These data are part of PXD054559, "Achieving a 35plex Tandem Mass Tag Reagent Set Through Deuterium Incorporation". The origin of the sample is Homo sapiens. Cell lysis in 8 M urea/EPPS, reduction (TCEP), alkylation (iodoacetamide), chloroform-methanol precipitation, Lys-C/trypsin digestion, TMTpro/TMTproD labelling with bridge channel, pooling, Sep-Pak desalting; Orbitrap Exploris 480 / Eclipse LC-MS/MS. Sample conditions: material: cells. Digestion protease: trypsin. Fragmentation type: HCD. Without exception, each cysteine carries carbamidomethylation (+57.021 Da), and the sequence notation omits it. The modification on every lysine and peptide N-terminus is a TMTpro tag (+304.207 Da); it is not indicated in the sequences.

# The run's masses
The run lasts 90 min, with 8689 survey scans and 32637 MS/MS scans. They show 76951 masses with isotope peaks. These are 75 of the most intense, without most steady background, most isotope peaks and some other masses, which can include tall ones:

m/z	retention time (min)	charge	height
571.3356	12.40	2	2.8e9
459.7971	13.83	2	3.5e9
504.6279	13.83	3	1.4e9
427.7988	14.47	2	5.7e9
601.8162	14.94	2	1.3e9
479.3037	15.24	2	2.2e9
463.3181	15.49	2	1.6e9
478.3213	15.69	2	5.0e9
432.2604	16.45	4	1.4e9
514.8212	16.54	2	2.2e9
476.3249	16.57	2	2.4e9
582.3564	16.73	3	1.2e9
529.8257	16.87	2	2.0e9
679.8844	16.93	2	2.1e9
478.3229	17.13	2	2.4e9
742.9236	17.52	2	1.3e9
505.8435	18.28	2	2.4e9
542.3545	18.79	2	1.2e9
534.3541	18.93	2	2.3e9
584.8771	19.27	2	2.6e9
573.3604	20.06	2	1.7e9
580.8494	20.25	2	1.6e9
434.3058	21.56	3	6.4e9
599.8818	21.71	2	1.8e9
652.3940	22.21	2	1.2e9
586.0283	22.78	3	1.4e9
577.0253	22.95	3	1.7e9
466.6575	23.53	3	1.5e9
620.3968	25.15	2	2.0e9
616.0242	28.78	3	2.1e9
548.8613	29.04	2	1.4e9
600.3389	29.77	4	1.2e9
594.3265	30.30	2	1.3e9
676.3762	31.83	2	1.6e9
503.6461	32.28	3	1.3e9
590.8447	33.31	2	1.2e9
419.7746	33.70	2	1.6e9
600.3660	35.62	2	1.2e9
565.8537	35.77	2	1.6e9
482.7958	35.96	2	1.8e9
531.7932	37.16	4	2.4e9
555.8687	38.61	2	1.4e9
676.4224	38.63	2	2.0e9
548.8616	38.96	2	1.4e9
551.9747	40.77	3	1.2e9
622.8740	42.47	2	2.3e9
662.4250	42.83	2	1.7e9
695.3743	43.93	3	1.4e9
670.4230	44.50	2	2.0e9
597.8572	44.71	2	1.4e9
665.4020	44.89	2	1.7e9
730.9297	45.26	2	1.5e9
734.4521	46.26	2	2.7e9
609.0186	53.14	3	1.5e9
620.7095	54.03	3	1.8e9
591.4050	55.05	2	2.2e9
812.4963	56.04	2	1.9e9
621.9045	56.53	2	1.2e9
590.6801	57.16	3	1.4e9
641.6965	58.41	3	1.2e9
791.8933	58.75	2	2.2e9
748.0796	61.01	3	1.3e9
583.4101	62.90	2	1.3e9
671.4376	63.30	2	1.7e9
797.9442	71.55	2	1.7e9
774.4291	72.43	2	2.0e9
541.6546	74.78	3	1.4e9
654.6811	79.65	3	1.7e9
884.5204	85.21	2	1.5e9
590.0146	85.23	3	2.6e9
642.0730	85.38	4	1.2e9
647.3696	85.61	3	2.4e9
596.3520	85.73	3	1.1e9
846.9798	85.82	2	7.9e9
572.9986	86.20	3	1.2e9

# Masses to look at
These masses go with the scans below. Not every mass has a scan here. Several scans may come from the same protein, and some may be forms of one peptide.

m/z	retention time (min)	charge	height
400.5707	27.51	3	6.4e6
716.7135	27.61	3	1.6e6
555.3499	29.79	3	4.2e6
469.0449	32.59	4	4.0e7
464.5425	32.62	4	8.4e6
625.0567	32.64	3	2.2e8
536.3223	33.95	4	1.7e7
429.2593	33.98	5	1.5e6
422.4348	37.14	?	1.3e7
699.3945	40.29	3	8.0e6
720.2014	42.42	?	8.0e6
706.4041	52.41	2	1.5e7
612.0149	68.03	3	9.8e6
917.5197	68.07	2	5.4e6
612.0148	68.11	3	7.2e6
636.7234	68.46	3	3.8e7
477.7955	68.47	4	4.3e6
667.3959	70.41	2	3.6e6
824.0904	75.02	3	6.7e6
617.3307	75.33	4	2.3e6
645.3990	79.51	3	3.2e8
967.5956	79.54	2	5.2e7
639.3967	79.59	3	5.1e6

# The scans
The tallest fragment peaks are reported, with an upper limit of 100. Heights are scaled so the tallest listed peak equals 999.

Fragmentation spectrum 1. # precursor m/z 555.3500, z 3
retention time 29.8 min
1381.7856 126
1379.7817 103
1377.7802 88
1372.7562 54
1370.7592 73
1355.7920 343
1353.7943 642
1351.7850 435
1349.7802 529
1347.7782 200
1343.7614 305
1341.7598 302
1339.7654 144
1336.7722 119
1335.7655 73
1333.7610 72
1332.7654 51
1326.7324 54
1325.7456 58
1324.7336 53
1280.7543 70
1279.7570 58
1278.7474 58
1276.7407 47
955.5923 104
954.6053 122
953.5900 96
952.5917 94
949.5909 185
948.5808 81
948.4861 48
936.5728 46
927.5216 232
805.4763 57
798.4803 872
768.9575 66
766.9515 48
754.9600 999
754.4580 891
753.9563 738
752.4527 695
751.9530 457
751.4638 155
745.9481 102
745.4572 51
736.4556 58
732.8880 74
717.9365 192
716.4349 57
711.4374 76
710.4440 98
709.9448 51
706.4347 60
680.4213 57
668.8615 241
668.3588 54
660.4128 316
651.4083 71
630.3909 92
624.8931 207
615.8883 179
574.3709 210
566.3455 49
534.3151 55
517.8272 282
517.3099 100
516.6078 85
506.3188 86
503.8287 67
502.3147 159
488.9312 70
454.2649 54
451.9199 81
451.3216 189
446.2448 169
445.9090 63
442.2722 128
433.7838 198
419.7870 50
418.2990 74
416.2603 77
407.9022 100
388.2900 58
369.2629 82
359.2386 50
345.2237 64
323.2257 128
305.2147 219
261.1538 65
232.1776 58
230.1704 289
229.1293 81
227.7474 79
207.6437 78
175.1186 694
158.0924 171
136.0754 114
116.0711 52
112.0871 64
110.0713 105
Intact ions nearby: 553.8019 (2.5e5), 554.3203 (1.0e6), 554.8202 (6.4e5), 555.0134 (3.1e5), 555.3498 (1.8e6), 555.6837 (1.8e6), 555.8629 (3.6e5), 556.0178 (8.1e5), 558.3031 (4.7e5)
Likeliest peptide: KEPALTAVAR
Assignment confidence: firm, 99%
Ion assignments: immonium R-NH3 = 112.0871, y1-NH3 = 158.0924, y1 = 175.1186, y2-NH3 = 229.1293, tag ion = 305.2147, y3 = 345.2237, b1++ = 369.2629, y4 = 416.2603, b2++ = 433.7838, int(PALTA) = 454.2649, y5 = 517.3099, b4++ = 517.8272, b5++ = 574.3709, b6-H2O++ = 615.8883, b6++ = 624.8931, y6 = 630.3909, b7-H2O++ = 651.4083, b7++ = 660.4128, b8++ = 709.9448, b9-H2O++ = 736.4556, b9++ = 745.4572, y8 = 798.4803, y9 = 927.5216

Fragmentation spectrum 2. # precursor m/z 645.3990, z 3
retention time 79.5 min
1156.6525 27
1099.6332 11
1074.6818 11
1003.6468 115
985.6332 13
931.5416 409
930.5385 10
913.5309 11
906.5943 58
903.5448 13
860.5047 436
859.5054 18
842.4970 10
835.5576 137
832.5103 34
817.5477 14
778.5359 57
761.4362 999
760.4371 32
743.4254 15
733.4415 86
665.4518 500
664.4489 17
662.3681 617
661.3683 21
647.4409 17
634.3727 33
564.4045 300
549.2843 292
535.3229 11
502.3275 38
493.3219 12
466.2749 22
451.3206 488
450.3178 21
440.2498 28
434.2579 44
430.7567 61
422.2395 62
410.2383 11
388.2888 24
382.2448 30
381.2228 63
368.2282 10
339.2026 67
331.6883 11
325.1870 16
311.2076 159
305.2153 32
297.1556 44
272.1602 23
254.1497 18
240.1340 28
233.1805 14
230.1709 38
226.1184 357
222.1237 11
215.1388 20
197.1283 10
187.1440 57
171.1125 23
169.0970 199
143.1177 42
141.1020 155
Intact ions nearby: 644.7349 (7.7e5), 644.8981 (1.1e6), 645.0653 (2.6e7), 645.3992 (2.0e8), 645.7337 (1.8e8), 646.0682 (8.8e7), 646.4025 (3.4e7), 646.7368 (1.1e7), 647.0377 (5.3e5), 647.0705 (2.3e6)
Likeliest peptide: EDLVVAPAGITLK
Assignment confidence: firm, 99%
Ion assignments: int(AP-CO) = 141.1020, int(VA-CO) = 143.1177, int(AP) = 169.0970, int(VA) = 171.1125, int(IT-CO) = 187.1440, int(IT-H2O) = 197.1283, int(IT) = 215.1388, int(PAG) = 226.1184, int(APA) = 240.1340, int(GIT-H2O) = 254.1497, int(GIT) = 272.1602, int(APAG) = 297.1556, tag ion = 305.2153, int(VAPA) = 339.2026, b1 = 434.2579, int(PAGIT) = 440.2498, y1 = 451.3206, y7-H2O++ = 493.3219, y7++ = 502.3275, b2 = 549.2843, y2 = 564.4045, a3 = 634.3727, y3-H2O = 647.4409, b3 = 662.3681, y3 = 665.4518, a4 = 733.4415, b4-H2O = 743.4254, b4 = 761.4362, y4 = 778.5359, y5-H2O = 817.5477, a5 = 832.5103, y5 = 835.5576, b5-H2O = 842.4970, b5 = 860.5047, a6 = 903.5448, y6 = 906.5943, b6-H2O = 913.5309, b6 = 931.5416, y7-H2O = 985.6332, y7 = 1003.6468, y8 = 1074.6818, b8 = 1099.6332, b9 = 1156.6525

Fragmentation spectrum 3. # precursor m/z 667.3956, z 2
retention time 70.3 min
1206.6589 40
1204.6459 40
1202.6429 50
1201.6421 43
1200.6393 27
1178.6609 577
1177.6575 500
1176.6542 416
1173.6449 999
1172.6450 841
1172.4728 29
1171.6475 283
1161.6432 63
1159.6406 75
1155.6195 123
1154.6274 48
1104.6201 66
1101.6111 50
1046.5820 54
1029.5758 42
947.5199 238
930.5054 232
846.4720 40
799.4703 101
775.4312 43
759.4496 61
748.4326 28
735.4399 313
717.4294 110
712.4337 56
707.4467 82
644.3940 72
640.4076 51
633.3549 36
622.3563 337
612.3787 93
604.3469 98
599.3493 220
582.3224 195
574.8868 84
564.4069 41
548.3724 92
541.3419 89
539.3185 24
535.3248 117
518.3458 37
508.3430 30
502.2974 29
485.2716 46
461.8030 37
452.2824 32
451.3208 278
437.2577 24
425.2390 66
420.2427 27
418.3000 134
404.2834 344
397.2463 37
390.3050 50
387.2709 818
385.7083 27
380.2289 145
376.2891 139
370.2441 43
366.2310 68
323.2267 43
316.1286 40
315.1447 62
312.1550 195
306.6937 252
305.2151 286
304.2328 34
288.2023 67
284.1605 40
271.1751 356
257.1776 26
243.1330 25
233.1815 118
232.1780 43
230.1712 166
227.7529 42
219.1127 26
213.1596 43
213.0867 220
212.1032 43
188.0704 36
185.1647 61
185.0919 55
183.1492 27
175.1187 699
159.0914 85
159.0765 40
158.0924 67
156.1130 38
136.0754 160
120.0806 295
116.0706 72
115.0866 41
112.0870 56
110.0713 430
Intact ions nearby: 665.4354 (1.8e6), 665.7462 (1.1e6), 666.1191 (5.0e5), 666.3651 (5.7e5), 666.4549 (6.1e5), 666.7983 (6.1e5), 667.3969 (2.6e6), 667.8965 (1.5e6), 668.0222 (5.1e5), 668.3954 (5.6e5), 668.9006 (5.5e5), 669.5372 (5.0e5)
Likeliest peptide: VMSIPDVIR
Assignment confidence: firm, 99%
Ion assignments: immonium R-NH3 = 112.0870, y1-NH3 = 158.0924, y1 = 175.1187, y2-NH3 = 271.1751, y2 = 288.2023, tag ion = 305.2151, int(PDV) = 312.1550, y3-NH3 = 370.2441, a1 = 376.2891, y3 = 387.2709, b1 = 404.2834, int(IPDV) = 425.2390, y4-NH3 = 485.2716, y4 = 502.2974, b2 = 535.3248, y5-NH3 = 582.3224, y5 = 599.3493, b3-H2O = 604.3469, b3 = 622.3563, a4 = 707.4467, y6 = 712.4337, b4-H2O = 717.4294, b4 = 735.4399, y7 = 799.4703, y8 = 930.5054, b6 = 947.5199, b7 = 1046.5820

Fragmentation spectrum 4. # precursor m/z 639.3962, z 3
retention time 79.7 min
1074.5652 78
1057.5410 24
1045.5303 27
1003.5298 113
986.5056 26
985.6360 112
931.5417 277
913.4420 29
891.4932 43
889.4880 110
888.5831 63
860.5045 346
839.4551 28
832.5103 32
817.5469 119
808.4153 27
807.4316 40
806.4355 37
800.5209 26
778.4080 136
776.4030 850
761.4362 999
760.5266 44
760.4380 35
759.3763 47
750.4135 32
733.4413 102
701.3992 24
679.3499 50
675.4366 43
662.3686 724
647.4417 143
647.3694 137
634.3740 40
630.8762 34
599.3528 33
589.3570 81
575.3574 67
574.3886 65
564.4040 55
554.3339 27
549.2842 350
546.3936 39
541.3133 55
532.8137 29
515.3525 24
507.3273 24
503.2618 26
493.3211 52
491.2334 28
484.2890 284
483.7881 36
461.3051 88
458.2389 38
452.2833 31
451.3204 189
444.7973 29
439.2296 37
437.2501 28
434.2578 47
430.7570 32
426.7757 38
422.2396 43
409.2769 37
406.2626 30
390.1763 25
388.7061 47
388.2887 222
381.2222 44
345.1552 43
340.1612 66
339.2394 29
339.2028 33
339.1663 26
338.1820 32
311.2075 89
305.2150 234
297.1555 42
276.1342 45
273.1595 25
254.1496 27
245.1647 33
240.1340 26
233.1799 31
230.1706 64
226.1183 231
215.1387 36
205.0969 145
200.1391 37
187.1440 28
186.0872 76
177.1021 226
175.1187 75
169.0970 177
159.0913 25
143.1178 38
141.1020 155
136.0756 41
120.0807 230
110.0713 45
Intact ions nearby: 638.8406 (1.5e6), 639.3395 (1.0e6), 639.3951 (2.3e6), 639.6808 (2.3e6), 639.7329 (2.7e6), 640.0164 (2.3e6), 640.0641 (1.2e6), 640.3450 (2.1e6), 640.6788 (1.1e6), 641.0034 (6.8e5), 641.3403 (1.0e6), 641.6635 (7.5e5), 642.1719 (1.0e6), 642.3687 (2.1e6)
Compared with scan 2, the neutral mass is about 18.01 Da lighter. The peaks in common include that scan's b1, b2, b3, b4, b5, b6, y1 and y2. Shifted by that mass: scan 2's y3 to 647.4417, y4 to 760.5266, y5 to 817.5469, y6 to 888.5831, y7 to 985.6360.
Likeliest peptide: EDLVVAPAGIT[-18.0106]LK
Assignment confidence: good, 90%
Ion assignments: int(PAG) = 226.1183, int(APA) = 240.1340, int(GIT[-18.0106]) = 254.1496, int(APAG) = 297.1555, tag ion = 305.2150, int(VAPA) = 339.2028, a1 = 406.2626, y5++ = 409.2769, int(PAGIT[-18.0106]) = 422.2396, b1 = 434.2578, y6++ = 444.7973, y1 = 451.3204, y7++ = 493.3211, y2-H2O = 546.3936, b2 = 549.2842, y2 = 564.4040, a3 = 634.3740, y3 = 647.4417, b3 = 662.3686, a4 = 733.4413, y4 = 760.5266, b4 = 761.4362, y5-NH3 = 800.5209, y5 = 817.5469, a5 = 832.5103, b5 = 860.5045, y6 = 888.5831, b6 = 931.5417, y7 = 985.6360

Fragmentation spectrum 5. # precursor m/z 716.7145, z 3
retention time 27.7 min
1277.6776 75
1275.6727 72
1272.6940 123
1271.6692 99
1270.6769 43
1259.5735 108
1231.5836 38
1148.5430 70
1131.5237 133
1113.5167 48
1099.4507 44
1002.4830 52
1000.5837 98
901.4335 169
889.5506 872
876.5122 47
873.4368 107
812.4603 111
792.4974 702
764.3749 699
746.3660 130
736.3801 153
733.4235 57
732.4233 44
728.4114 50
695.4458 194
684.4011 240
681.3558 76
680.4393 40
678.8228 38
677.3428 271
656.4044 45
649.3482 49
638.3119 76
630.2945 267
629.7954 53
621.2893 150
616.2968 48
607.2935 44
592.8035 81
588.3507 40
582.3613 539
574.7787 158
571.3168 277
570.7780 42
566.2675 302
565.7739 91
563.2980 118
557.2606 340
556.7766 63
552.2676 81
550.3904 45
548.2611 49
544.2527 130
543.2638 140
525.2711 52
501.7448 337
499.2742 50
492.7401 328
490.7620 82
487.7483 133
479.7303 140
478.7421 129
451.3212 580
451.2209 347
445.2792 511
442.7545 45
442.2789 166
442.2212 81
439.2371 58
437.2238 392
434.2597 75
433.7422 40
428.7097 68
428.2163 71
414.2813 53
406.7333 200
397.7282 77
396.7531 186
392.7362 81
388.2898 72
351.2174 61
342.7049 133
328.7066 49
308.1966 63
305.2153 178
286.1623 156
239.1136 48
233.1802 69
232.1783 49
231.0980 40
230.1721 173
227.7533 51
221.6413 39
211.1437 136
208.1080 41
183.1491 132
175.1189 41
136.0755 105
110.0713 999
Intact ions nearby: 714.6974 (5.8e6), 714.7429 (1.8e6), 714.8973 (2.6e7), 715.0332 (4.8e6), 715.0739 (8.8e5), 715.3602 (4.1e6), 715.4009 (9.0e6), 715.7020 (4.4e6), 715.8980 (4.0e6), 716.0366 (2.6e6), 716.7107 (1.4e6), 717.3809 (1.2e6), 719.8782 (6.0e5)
Likeliest peptide: EENSHTEQPPLMK
Assignment confidence: firm, 99%
Ion assignments: immonium H = 110.0713, int(PL-CO) = 183.1491, int(PL) = 211.1437, int(TE) = 231.0980, int(HT) = 239.1136, tag ion = 305.2153, int(PPL) = 308.1966, y4++ = 396.7531, b1 = 434.2597, int(PPLM) = 439.2371, y5++ = 445.2792, b5++ = 451.2209, y1 = 451.3212, b6-H2O++ = 492.7401, b6++ = 501.7448, b7-H2O++ = 557.2606, b2 = 563.2980, b7++ = 566.2675, y2 = 582.3613, b8-H2O++ = 621.2893, b8++ = 630.2945, a3 = 649.3482, b3 = 677.3428, b9++ = 678.8228, y3 = 695.4458, a4 = 736.3801, b4-H2O = 746.3660, b4 = 764.3749, y4 = 792.4974, a5 = 873.4368, y5 = 889.5506, b5 = 901.4335, y6-NH3 = 1000.5837, b6 = 1002.4830, b7-H2O = 1113.5167, b7 = 1131.5237, a8 = 1231.5836, b8 = 1259.5735

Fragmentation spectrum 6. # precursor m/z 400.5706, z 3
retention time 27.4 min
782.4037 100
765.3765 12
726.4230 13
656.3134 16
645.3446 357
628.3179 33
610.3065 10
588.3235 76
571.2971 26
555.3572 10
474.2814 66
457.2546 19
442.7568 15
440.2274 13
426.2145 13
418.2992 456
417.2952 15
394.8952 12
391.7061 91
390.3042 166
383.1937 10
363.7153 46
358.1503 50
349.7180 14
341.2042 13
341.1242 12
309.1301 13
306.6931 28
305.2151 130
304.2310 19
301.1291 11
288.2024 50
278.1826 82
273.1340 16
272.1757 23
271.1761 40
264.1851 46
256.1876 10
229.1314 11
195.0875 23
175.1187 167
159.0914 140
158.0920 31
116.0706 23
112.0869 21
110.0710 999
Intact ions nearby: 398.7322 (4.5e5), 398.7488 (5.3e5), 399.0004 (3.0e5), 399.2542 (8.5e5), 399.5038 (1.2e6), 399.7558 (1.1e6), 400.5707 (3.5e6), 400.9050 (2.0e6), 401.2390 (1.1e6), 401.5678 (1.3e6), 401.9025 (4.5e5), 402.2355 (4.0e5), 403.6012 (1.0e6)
Likeliest peptide: LHGNWIR
Assignment confidence: firm, 99%
Ion assignments: immonium H = 110.0710, immonium R-NH3 = 112.0869, y1-NH3 = 158.0920, immonium W = 159.0914, y1 = 175.1187, int(HG) = 195.0875, y3-NH3++ = 229.1314, y2-NH3 = 271.1761, int(NW-CO) = 273.1340, b2++ = 278.1826, y2 = 288.2024, int(NW) = 301.1291, tag ion = 305.2151, b3++ = 306.6931, int(HGN) = 309.1301, int(GNW) = 358.1503, b4++ = 363.7153, y6-NH3++ = 383.1937, a1 = 390.3042, y6++ = 391.7061, parent-NH3+++ = 394.8952, b1 = 418.2992, y3-NH3 = 457.2546, y3 = 474.2814, b2 = 555.3572, y4-NH3 = 571.2971, y4 = 588.3235, y5-NH3 = 628.3179, y5 = 645.3446, b4 = 726.4230, y6-NH3 = 765.3765, y6 = 782.4037

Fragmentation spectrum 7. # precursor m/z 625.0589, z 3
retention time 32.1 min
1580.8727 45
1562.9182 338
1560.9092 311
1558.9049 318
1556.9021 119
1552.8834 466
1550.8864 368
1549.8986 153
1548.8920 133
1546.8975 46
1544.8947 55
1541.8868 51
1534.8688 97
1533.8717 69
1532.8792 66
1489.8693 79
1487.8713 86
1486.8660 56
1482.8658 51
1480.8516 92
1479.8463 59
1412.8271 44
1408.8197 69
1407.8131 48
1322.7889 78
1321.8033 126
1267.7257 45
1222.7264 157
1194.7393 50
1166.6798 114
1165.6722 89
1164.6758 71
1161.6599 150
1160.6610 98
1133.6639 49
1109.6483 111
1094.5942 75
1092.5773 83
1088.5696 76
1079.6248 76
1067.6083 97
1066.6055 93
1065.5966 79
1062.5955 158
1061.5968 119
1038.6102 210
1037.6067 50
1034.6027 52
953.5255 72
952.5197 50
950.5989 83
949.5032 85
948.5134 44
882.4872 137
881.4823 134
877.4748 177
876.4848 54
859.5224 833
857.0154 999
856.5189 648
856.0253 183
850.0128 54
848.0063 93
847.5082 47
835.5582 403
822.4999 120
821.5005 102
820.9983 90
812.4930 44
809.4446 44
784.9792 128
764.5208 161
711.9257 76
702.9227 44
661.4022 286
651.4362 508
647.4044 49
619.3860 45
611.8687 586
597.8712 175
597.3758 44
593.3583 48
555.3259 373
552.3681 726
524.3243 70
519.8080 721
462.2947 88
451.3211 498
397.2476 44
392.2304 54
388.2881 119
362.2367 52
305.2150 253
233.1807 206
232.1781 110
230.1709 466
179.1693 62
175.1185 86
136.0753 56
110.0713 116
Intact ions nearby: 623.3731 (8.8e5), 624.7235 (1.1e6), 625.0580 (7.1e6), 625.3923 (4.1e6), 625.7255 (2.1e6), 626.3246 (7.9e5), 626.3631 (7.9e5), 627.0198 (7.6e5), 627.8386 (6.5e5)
Likeliest peptide: GKEDALVTK
Assignment confidence: firm, 99%
Ion assignments: tag ion = 305.2150, b1 = 362.2367, y1 = 451.3211, b3++ = 462.2947, b4++ = 519.8080, y2 = 552.3681, b5++ = 555.3259, b6++ = 611.8687, parent-NH3+++ = 619.3860, y3 = 651.4362, b7++ = 661.4022, b8-H2O++ = 702.9227, b8++ = 711.9257, y4 = 764.5208, y5 = 835.5582, b4 = 1038.6102, y7-NH3 = 1062.5955, y7 = 1079.6248, b5 = 1109.6483, a6 = 1194.7393, b6 = 1222.7264, b7 = 1321.8033

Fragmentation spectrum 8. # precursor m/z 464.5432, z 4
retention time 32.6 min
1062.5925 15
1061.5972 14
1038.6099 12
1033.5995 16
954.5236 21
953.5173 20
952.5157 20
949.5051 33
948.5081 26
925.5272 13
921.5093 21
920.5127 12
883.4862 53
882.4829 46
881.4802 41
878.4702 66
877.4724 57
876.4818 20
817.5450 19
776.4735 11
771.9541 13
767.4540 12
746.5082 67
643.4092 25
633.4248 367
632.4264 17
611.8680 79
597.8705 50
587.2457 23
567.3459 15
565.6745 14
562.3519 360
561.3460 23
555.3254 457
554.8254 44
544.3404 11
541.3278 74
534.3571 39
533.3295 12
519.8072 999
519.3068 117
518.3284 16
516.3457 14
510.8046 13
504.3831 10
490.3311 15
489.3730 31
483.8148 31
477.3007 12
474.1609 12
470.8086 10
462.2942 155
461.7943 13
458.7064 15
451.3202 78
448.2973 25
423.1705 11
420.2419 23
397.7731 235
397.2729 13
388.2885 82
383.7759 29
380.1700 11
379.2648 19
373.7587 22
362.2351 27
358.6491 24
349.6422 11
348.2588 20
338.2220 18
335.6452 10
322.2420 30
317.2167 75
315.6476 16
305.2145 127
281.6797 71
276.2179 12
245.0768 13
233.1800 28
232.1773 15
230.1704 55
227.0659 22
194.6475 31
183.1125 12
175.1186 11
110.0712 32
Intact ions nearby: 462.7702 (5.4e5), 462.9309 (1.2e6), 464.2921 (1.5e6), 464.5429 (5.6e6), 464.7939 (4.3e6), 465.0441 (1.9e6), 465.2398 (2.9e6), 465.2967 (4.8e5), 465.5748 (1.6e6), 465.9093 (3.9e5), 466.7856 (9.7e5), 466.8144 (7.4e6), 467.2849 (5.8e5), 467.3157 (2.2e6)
Compared with scan 7, the neutral mass is about 18.01 Da lighter. Recurring here: that scan's b1, b3++, b4, b4++, b5++, b6++ and y1. Moved by the same mass: scan 7's y2 to 534.3571, y3 to 633.4248, y4 to 746.5082, y5 to 817.5450.
Likeliest peptide: GKEDALVT[-18.0106]K
Assignment confidence: good, 90%
Ion assignments: int(VT[-18.0106]) = 183.1125, int(ED-H2O) = 227.0659, int(ED) = 245.0768, tag ion = 305.2145, y3++ = 317.2167, b1 = 362.2351, y4++ = 373.7587, b2++ = 397.7731, y1 = 451.3202, b3++ = 462.2942, b4-H2O++ = 510.8046, y2-H2O = 516.3457, b4++ = 519.8072, y2 = 534.3571, int(KE-H2O) = 544.3404, b5++ = 555.3254, int(KE) = 562.3519, b6++ = 611.8680, y3 = 633.4248, y4 = 746.5082, y5 = 817.5450, b4 = 1038.6099

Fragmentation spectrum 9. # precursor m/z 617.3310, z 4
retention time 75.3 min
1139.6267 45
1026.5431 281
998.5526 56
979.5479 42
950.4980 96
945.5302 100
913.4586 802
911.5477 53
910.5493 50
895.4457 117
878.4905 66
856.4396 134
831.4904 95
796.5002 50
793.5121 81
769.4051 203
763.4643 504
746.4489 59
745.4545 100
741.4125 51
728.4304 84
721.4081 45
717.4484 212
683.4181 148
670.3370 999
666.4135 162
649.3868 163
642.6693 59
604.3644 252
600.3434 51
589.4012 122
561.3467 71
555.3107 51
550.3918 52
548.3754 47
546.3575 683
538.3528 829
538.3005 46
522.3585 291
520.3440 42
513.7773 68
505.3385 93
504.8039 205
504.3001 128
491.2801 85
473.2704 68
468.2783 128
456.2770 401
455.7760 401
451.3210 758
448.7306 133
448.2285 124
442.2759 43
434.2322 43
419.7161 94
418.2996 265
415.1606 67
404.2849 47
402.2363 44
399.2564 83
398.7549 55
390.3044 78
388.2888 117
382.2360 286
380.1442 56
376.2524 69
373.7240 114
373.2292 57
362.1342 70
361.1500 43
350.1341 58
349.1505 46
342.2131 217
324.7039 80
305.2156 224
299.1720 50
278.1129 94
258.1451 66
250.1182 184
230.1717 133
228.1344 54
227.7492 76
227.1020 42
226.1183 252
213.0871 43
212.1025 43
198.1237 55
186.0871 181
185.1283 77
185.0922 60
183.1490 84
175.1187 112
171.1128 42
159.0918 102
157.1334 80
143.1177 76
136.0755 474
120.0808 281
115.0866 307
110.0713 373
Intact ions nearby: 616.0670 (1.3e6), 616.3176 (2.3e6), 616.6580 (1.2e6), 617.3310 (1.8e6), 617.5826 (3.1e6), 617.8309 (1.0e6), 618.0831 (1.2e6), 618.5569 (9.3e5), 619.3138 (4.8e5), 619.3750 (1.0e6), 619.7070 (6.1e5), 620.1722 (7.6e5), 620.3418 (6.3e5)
Likeliest peptide: YSDVSGLLANYTDPQSK
Assignment confidence: firm, 99%
Ion assignments: immonium Y = 136.0755, int(GL-CO) = 143.1177, int(LA-CO) = 157.1334, int(GL) = 171.1128, int(DP-CO) = 185.0922, int(LA) = 185.1283, int(AN) = 186.0871, int(PQ-CO) = 198.1237, int(DP) = 213.0871, int(PQ) = 226.1183, int(NY-CO) = 250.1182, int(SGL) = 258.1451, int(NY) = 278.1129, int(LAN) = 299.1720, tag ion = 305.2156, y3-H2O++ = 324.7039, int(ANY) = 349.1505, int(YTD-H2O) = 362.1342, y4-H2O++ = 373.2292, y4-NH3++ = 373.7240, int(YTD) = 380.1442, y4++ = 382.2360, y1 = 451.3210, b1 = 468.2783, y2-H2O = 520.3440, y2 = 538.3528, b2 = 555.3107, y3-NH3 = 649.3868, y3 = 666.4135, b3 = 670.3370, a4 = 741.4125, y4-H2O = 745.4545, y4 = 763.4643, b4 = 769.4051, b5 = 856.4396, y5 = 878.4905, b6-H2O = 895.4457, b6 = 913.4586, y6 = 979.5479, a7 = 998.5526, b7 = 1026.5431, b8 = 1139.6267

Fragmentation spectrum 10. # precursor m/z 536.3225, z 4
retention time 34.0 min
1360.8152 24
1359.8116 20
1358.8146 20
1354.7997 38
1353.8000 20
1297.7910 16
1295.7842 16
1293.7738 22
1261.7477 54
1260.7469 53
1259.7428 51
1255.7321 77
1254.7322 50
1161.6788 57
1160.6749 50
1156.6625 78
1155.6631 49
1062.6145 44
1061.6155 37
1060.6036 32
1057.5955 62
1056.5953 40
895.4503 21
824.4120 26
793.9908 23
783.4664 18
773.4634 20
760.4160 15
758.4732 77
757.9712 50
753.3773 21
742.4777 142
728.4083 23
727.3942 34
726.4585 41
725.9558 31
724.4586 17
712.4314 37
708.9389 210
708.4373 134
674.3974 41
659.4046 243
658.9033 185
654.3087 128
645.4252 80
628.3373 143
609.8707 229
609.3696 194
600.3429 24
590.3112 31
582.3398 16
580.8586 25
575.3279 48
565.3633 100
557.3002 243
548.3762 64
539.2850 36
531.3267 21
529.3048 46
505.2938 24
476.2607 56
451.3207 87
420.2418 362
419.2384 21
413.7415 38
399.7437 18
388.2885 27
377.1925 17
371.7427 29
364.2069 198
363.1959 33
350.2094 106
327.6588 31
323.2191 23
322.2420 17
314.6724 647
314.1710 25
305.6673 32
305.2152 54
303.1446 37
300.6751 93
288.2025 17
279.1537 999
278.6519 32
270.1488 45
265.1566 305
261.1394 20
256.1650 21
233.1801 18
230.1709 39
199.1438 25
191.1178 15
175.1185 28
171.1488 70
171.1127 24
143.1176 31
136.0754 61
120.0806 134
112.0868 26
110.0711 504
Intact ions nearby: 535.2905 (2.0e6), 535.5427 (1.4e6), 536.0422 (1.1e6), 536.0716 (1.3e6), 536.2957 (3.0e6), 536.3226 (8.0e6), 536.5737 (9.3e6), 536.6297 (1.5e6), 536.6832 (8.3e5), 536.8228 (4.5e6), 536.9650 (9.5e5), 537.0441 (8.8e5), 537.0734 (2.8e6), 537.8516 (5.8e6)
Likeliest peptide: DHAVVVGVYRPPPK
Assignment confidence: firm, 99%
Ion assignments: immonium H = 110.0711, immonium R-NH3 = 112.0868, immonium Y = 136.0754, int(AV-CO) = 143.1176, int(AV) = 171.1127, int(VV-CO) = 171.1488, int(VV) = 199.1438, int(VVG) = 256.1650, b2-H2O++ = 270.1488, b2++ = 279.1537, tag ion = 305.2152, b3-H2O++ = 305.6673, b3++ = 314.6724, y3++ = 323.2191, b4++ = 364.2069, y4++ = 371.7427, b5++ = 413.7415, int(VYR) = 419.2384, b1 = 420.2418, y1 = 451.3207, int(GVYR) = 476.2607, a2 = 529.3048, y6++ = 531.3267, b2-H2O = 539.2850, y2 = 548.3762, b2 = 557.3002, y7++ = 580.8586, a3 = 600.3429, y8++ = 609.3696, y8++ iso1 = 609.8707, b3 = 628.3373, y3 = 645.4252, y9++ = 658.9033, y9++ iso1 = 659.4046, y10++ = 708.4373, y10++ iso1 = 708.9389, y4 = 742.4777, y11++ = 757.9712, y11++ iso1 = 758.4732

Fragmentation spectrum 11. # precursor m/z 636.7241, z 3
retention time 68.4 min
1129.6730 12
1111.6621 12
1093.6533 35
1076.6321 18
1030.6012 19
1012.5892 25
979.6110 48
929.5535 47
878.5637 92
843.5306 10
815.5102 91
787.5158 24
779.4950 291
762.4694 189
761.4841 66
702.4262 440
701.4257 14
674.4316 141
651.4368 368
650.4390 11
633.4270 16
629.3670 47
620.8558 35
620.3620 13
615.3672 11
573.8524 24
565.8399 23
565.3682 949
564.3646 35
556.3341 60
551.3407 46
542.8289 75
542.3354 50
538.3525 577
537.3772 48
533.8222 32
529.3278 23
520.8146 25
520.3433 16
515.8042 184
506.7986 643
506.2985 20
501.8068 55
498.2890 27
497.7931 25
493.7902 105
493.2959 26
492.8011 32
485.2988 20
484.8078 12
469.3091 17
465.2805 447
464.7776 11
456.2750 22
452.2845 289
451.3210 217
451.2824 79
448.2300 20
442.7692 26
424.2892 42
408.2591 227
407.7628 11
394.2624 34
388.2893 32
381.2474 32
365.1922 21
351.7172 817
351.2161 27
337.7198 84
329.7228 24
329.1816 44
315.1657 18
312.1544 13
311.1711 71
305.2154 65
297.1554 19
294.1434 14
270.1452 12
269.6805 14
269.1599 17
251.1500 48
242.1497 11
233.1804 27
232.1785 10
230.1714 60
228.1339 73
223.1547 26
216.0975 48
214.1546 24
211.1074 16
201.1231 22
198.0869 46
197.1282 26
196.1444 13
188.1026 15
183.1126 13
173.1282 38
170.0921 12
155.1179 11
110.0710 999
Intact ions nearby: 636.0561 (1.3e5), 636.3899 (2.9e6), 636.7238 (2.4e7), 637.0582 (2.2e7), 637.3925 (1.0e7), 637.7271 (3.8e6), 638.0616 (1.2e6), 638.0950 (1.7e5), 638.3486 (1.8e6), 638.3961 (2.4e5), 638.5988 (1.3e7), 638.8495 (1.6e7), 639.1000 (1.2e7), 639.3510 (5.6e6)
Likeliest peptide: FLHLNTVQLSK
Assignment confidence: firm, 99%
Ion assignments: immonium H = 110.0710, int(TV-CO) = 173.1282, int(TV-H2O) = 183.1126, int(NT-CO) = 188.1026, int(NT-H2O) = 198.0869, int(TV) = 201.1231, int(QL-CO) = 214.1546, int(NT) = 216.0975, int(LH-CO) = 223.1547, int(LN) = 228.1339, int(QL) = 242.1497, int(LH) = 251.1500, y2++ = 269.6805, int(NTV-H2O) = 297.1554, tag ion = 305.2154, int(LNT-H2O) = 311.1711, int(NTV) = 315.1657, int(LNT) = 329.1816, b3++ = 351.7172, int(HLN) = 365.1922, y4-H2O++ = 381.2474, b4++ = 408.2591, a1 = 424.2892, y1 = 451.3210, b1 = 452.2845, b5-H2O++ = 456.2750, b5++ = 465.2805, b6-H2O++ = 506.7986, b6++ = 515.8042, y2-H2O = 520.3433, a2 = 537.3772, y2 = 538.3525, b7-H2O++ = 556.3341, b2 = 565.3682, b8-H2O++ = 620.3620, b8-NH3++ = 620.8558, b8++ = 629.3670, y3-H2O = 633.4270, y3 = 651.4368, a3 = 674.4316, b3 = 702.4262, y4-H2O = 761.4841, y4-NH3 = 762.4694, y4 = 779.4950, a4 = 787.5158, b4 = 815.5102, y5 = 878.5637, b5 = 929.5535, y6 = 979.6110, b6-H2O = 1012.5892, b6 = 1030.6012, y7-NH3 = 1076.6321, y7 = 1093.6533, b7-H2O = 1111.6621, b7 = 1129.6730

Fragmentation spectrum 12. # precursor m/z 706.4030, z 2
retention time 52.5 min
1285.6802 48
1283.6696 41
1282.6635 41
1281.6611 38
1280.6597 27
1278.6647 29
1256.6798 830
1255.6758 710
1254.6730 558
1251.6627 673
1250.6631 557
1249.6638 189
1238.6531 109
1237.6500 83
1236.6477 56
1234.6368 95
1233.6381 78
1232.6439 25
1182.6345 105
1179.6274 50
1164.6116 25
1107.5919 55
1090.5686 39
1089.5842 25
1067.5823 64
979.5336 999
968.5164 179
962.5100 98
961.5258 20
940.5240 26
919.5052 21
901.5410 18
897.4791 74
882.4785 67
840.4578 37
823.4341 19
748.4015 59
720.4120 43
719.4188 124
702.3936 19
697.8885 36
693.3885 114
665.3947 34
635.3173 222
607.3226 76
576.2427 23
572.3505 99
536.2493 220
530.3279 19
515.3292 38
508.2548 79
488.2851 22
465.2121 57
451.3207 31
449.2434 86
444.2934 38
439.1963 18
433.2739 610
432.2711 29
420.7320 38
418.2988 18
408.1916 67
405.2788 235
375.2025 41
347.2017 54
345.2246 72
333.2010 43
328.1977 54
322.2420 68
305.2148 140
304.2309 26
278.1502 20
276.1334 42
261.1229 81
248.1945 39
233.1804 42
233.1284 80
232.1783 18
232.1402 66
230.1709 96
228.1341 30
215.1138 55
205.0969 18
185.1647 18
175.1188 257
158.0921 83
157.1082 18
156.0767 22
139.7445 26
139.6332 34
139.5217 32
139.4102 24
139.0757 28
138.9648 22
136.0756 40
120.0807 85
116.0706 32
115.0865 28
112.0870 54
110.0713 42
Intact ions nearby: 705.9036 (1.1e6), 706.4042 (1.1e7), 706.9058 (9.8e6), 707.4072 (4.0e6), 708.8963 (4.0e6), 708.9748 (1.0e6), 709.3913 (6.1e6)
Likeliest peptide: QPYFGAVIGR
Assignment confidence: firm, 99%
Ion assignments: immonium R-NH3 = 112.0870, immonium F = 120.0807, immonium Y = 136.0756, y1-H2O = 157.1082, y1-NH3 = 158.0921, y1 = 175.1188, y2-NH3 = 215.1138, int(GAV) = 228.1341, y2 = 232.1402, int(FGA) = 276.1334, tag ion = 305.2148, y3-NH3 = 328.1977, y3 = 345.2246, int(FGAV) = 375.2025, a1 = 405.2788, int(PYF) = 408.1916, b1 = 433.2739, int(YFGA) = 439.1963, y4 = 444.2934, int(PYFG) = 465.2121, y5 = 515.3292, b2 = 530.3279, int(PYFGA) = 536.2493, y6 = 572.3505, int(PYFGAV) = 635.3173, a3 = 665.3947, b3 = 693.3885, parent-NH3++ = 697.8885, y7-NH3 = 702.3936, y7 = 719.4188, b4-NH3 = 823.4341, b4 = 840.4578, y8 = 882.4785, b5 = 897.4791, a6 = 940.5240, y9-NH3 = 962.5100, b6 = 968.5164, y9 = 979.5336, b7 = 1067.5823

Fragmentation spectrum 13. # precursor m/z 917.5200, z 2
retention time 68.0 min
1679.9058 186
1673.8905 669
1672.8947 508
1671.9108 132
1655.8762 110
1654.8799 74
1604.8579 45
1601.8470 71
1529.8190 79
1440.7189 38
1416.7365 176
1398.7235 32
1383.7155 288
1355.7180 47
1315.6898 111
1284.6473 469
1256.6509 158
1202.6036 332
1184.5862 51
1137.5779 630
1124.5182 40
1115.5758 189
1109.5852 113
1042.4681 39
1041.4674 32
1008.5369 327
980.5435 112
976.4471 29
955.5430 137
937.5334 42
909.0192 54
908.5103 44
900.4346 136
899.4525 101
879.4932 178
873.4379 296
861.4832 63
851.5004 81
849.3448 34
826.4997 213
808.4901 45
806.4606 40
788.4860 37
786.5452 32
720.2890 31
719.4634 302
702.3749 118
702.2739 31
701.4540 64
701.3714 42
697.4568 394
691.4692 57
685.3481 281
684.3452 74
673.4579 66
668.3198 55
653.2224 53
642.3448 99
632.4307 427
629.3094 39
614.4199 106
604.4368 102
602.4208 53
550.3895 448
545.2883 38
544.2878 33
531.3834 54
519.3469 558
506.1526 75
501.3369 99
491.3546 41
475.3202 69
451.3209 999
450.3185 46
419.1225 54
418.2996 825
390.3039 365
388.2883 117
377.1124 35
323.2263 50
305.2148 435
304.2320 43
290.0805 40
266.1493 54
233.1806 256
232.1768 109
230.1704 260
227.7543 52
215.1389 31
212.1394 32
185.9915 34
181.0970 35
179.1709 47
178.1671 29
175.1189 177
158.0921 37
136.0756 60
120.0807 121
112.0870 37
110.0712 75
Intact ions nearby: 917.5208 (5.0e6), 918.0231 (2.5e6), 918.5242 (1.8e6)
Likeliest peptide: LTLSCEEFVK
Assignment confidence: firm, 99%
Ion assignments: immonium F = 120.0807, int(TL) = 215.1389, int(CE) = 290.0805, tag ion = 305.2148, int(SCE) = 377.1124, a1 = 390.3039, b1 = 418.2996, int(CEE) = 419.1225, y1 = 451.3209, a2 = 491.3546, b2-H2O = 501.3369, int(SCEE) = 506.1526, b2 = 519.3469, y2 = 550.3895, a3 = 604.4368, b3-H2O = 614.4199, b3 = 632.4307, a4 = 691.4692, y3 = 697.4568, b4-H2O = 701.4540, b4 = 719.4634, y4-H2O = 808.4901, y4 = 826.4997, a5 = 851.5004, b5-H2O = 861.4832, b5 = 879.4932, parent-H2O++ = 908.5103, parent-H2O++ iso1 = 909.0192, y5-H2O = 937.5334, y5 = 955.5430, a6 = 980.5435, b6 = 1008.5369, a7 = 1109.5852, y6 = 1115.5758, b7 = 1137.5779, y7-H2O = 1184.5862, y7 = 1202.6036, a8 = 1256.6509, b8 = 1284.6473, y8 = 1315.6898, a9 = 1355.7180, b9 = 1383.7155, y9-H2O = 1398.7235, y9 = 1416.7365

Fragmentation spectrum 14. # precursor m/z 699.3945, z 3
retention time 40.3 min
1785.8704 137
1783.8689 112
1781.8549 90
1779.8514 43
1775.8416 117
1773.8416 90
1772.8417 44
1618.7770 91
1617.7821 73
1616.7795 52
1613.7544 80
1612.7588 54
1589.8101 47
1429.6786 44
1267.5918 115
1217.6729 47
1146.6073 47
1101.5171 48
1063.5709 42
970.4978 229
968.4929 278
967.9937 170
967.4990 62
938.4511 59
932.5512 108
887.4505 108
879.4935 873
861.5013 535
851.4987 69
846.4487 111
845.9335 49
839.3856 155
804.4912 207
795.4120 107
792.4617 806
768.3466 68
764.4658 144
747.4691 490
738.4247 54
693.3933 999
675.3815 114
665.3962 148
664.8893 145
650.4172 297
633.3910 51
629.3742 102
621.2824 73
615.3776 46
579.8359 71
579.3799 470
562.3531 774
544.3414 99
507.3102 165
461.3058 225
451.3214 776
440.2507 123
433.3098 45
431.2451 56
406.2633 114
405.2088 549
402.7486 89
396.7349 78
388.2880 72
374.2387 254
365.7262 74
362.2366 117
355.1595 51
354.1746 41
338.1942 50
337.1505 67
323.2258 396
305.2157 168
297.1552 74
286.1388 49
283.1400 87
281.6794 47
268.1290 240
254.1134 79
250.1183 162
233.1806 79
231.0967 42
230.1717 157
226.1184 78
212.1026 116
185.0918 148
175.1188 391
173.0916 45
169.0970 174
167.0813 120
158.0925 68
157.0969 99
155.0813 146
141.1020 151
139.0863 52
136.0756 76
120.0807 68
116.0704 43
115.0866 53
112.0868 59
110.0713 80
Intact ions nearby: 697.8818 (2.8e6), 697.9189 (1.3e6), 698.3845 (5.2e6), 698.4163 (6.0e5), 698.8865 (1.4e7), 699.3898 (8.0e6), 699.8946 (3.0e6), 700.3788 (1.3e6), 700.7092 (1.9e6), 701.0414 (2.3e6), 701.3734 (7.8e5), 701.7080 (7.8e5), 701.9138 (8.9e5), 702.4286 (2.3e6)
Likeliest peptide: GVTMVSPSTAGGPAQK
Assignment confidence: firm, 99%
Ion assignments: int(PA-CO) = 141.1020, int(GP) = 155.0813, int(SP-CO) = 157.0969, int(SP-H2O) = 167.0813, int(PA) = 169.0970, int(TA) = 173.0916, int(SP) = 185.0918, int(GGP) = 212.1026, int(GPA) = 226.1184, int(PST-H2O) = 268.1290, y2-NH3++ = 281.6794, int(AGGP) = 283.1400, int(PST) = 286.1388, int(PAQ) = 297.1552, tag ion = 305.2157, b1 = 362.2366, y4-NH3++ = 365.7262, y4++ = 374.2387, y5++ = 402.7486, a2 = 433.3098, y1 = 451.3214, b2 = 461.3058, b3-H2O = 544.3414, b3 = 562.3531, y2 = 579.3799, y3-NH3 = 633.3910, y3 = 650.4172, a4 = 665.3962, b4-H2O = 675.3815, b4 = 693.3933, y4 = 747.4691, a5 = 764.4658, b5 = 792.4617, y5 = 804.4912, a6 = 851.4987, b6 = 879.4935, y7 = 932.5512, b8 = 1063.5709, b9-H2O = 1146.6073, y10 = 1217.6729

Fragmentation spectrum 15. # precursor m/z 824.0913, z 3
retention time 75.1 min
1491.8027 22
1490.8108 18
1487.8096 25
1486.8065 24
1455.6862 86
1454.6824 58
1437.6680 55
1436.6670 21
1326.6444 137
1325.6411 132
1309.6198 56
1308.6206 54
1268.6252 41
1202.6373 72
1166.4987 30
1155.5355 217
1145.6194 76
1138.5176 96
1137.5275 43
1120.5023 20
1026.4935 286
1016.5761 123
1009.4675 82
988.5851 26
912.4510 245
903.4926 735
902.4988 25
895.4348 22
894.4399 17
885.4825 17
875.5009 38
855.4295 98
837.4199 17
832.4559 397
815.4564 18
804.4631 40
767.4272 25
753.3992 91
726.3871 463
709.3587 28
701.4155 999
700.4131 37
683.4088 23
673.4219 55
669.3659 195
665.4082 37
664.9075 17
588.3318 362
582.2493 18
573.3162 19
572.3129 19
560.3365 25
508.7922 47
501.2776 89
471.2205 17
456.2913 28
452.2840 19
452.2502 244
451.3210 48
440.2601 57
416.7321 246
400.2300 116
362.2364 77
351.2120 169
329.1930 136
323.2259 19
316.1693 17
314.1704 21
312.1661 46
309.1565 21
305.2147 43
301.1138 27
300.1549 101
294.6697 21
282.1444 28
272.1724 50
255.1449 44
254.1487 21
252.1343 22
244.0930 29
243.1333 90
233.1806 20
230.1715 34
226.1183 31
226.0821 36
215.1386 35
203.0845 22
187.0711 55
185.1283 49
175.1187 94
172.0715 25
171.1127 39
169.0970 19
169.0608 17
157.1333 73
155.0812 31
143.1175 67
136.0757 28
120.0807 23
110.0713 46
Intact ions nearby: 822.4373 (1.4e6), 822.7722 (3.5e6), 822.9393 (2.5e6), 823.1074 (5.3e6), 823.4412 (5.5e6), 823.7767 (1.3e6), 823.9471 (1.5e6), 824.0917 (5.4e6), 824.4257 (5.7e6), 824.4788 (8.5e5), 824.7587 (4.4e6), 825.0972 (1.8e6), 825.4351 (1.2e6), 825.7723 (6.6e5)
Likeliest peptide: GPELMAIEGLENGEGPATAGPR
Assignment confidence: firm, 99%
Ion assignments: int(GL-CO) = 143.1175, int(GP) = 155.0812, int(AI-CO) = 157.1333, int(EG-H2O) = 169.0608, int(PA) = 169.0970, int(GL) = 171.1127, int(NG) = 172.0715, y1 = 175.1187, int(AI) = 185.1283, int(EG) = 187.0711, int(MA) = 203.0845, int(EL-CO) = 215.1386, int(EN-H2O) = 226.0821, int(GPA) = 226.1183, int(EL) = 243.1333, int(EN) = 244.0930, y2-NH3 = 255.1449, y2 = 272.1724, int(IEG-H2O) = 282.1444, int(IEG) = 300.1549, int(ENG) = 301.1138, tag ion = 305.2147, y3-NH3 = 312.1661, int(AIE) = 314.1704, int(LMA) = 316.1693, y3 = 329.1930, b1 = 362.2364, y4 = 400.2300, y5 = 501.2776, a3 = 560.3365, y6 = 572.3129, b3 = 588.3318, y7 = 669.3659, a4 = 673.4219, b4-H2O = 683.4088, b4 = 701.4155, y8-NH3 = 709.3587, y8 = 726.3871, a5 = 804.4631, b5 = 832.4559, y9-H2O = 837.4199, y9 = 855.4295, a6 = 875.5009, b6-H2O = 885.4825, y10-H2O = 894.4399, y10-NH3 = 895.4348, b6 = 903.4926, y10 = 912.4510, a7 = 988.5851, y11-NH3 = 1009.4675, b7 = 1016.5761, y11 = 1026.4935, y12-H2O = 1137.5275, y12-NH3 = 1138.5176, b8 = 1145.6194, y12 = 1155.5355, b9 = 1202.6373, y13 = 1268.6252, y14-NH3 = 1308.6206, y14-NH3 iso1 = 1309.6198, y14 = 1325.6411, y14 iso1 = 1326.6444, y15-H2O = 1436.6670, y15-NH3 = 1437.6680, y15 = 1454.6824, y15 iso1 = 1455.6862

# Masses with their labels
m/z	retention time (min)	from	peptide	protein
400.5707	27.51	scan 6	LHGNWIR	PIGG
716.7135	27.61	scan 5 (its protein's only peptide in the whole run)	EENSHTEQPPLMK	KMT2A (rests on one peptide)
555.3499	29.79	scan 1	KEPALTAVAR	a variant or close relative of IRF2BP2
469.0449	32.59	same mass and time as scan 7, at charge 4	GKEDALVTK	FBL
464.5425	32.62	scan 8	GKEDALVT[-18.0106]K	FBL
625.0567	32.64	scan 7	GKEDALVTK	FBL
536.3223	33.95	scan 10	DHAVVVGVYRPPPK	FBL
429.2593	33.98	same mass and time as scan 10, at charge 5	DHAVVVGVYRPPPK	FBL
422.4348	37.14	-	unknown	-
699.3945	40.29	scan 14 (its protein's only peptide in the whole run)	GVTMVSPSTAGGPAQK	SH3RF1 (rests on one peptide)
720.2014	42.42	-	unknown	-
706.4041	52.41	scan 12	QPYFGAVIGR	GALM
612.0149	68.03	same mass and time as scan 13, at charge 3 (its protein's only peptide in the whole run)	LTLSCEEFVK	ETHE1 (rests on one peptide)
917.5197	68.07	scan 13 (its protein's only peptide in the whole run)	LTLSCEEFVK	ETHE1 (rests on one peptide)
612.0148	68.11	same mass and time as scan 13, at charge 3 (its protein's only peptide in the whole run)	LTLSCEEFVK	ETHE1 (rests on one peptide)
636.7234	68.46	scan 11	FLHLNTVQLSK	PIGG
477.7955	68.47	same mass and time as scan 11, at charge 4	FLHLNTVQLSK	PIGG
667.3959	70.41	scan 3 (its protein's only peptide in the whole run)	VMSIPDVIR	PRKX (or a close relative) (rests on one peptide)
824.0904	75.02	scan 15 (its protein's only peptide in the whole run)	GPELMAIEGLENGEGPATAGPR	CASKIN2 (rests on one peptide)
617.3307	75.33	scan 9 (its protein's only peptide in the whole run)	YSDVSGLLANYTDPQSK	INO80C (rests on one peptide)
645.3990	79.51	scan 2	EDLVVAPAGITLK	IMPDH2
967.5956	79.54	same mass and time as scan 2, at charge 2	EDLVVAPAGITLK	IMPDH2
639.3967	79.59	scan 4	EDLVVAPAGIT[-18.0106]LK	IMPDH2

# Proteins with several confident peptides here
- Scans 6 and 11: 2 peptides of GPI ethanolamine phosphate transferase 2, catalytic subunit (PIGG, Q5H8A4). These scans cover residues 350-360 and 384-390 of its 983 residues.
- Scans 7, 8 and 10: 2 peptides of rRNA 2'-O-methyltransferase fibrillarin (FBL, P22087). These scans cover residues 101-109 and 305-318 of its 321 residues.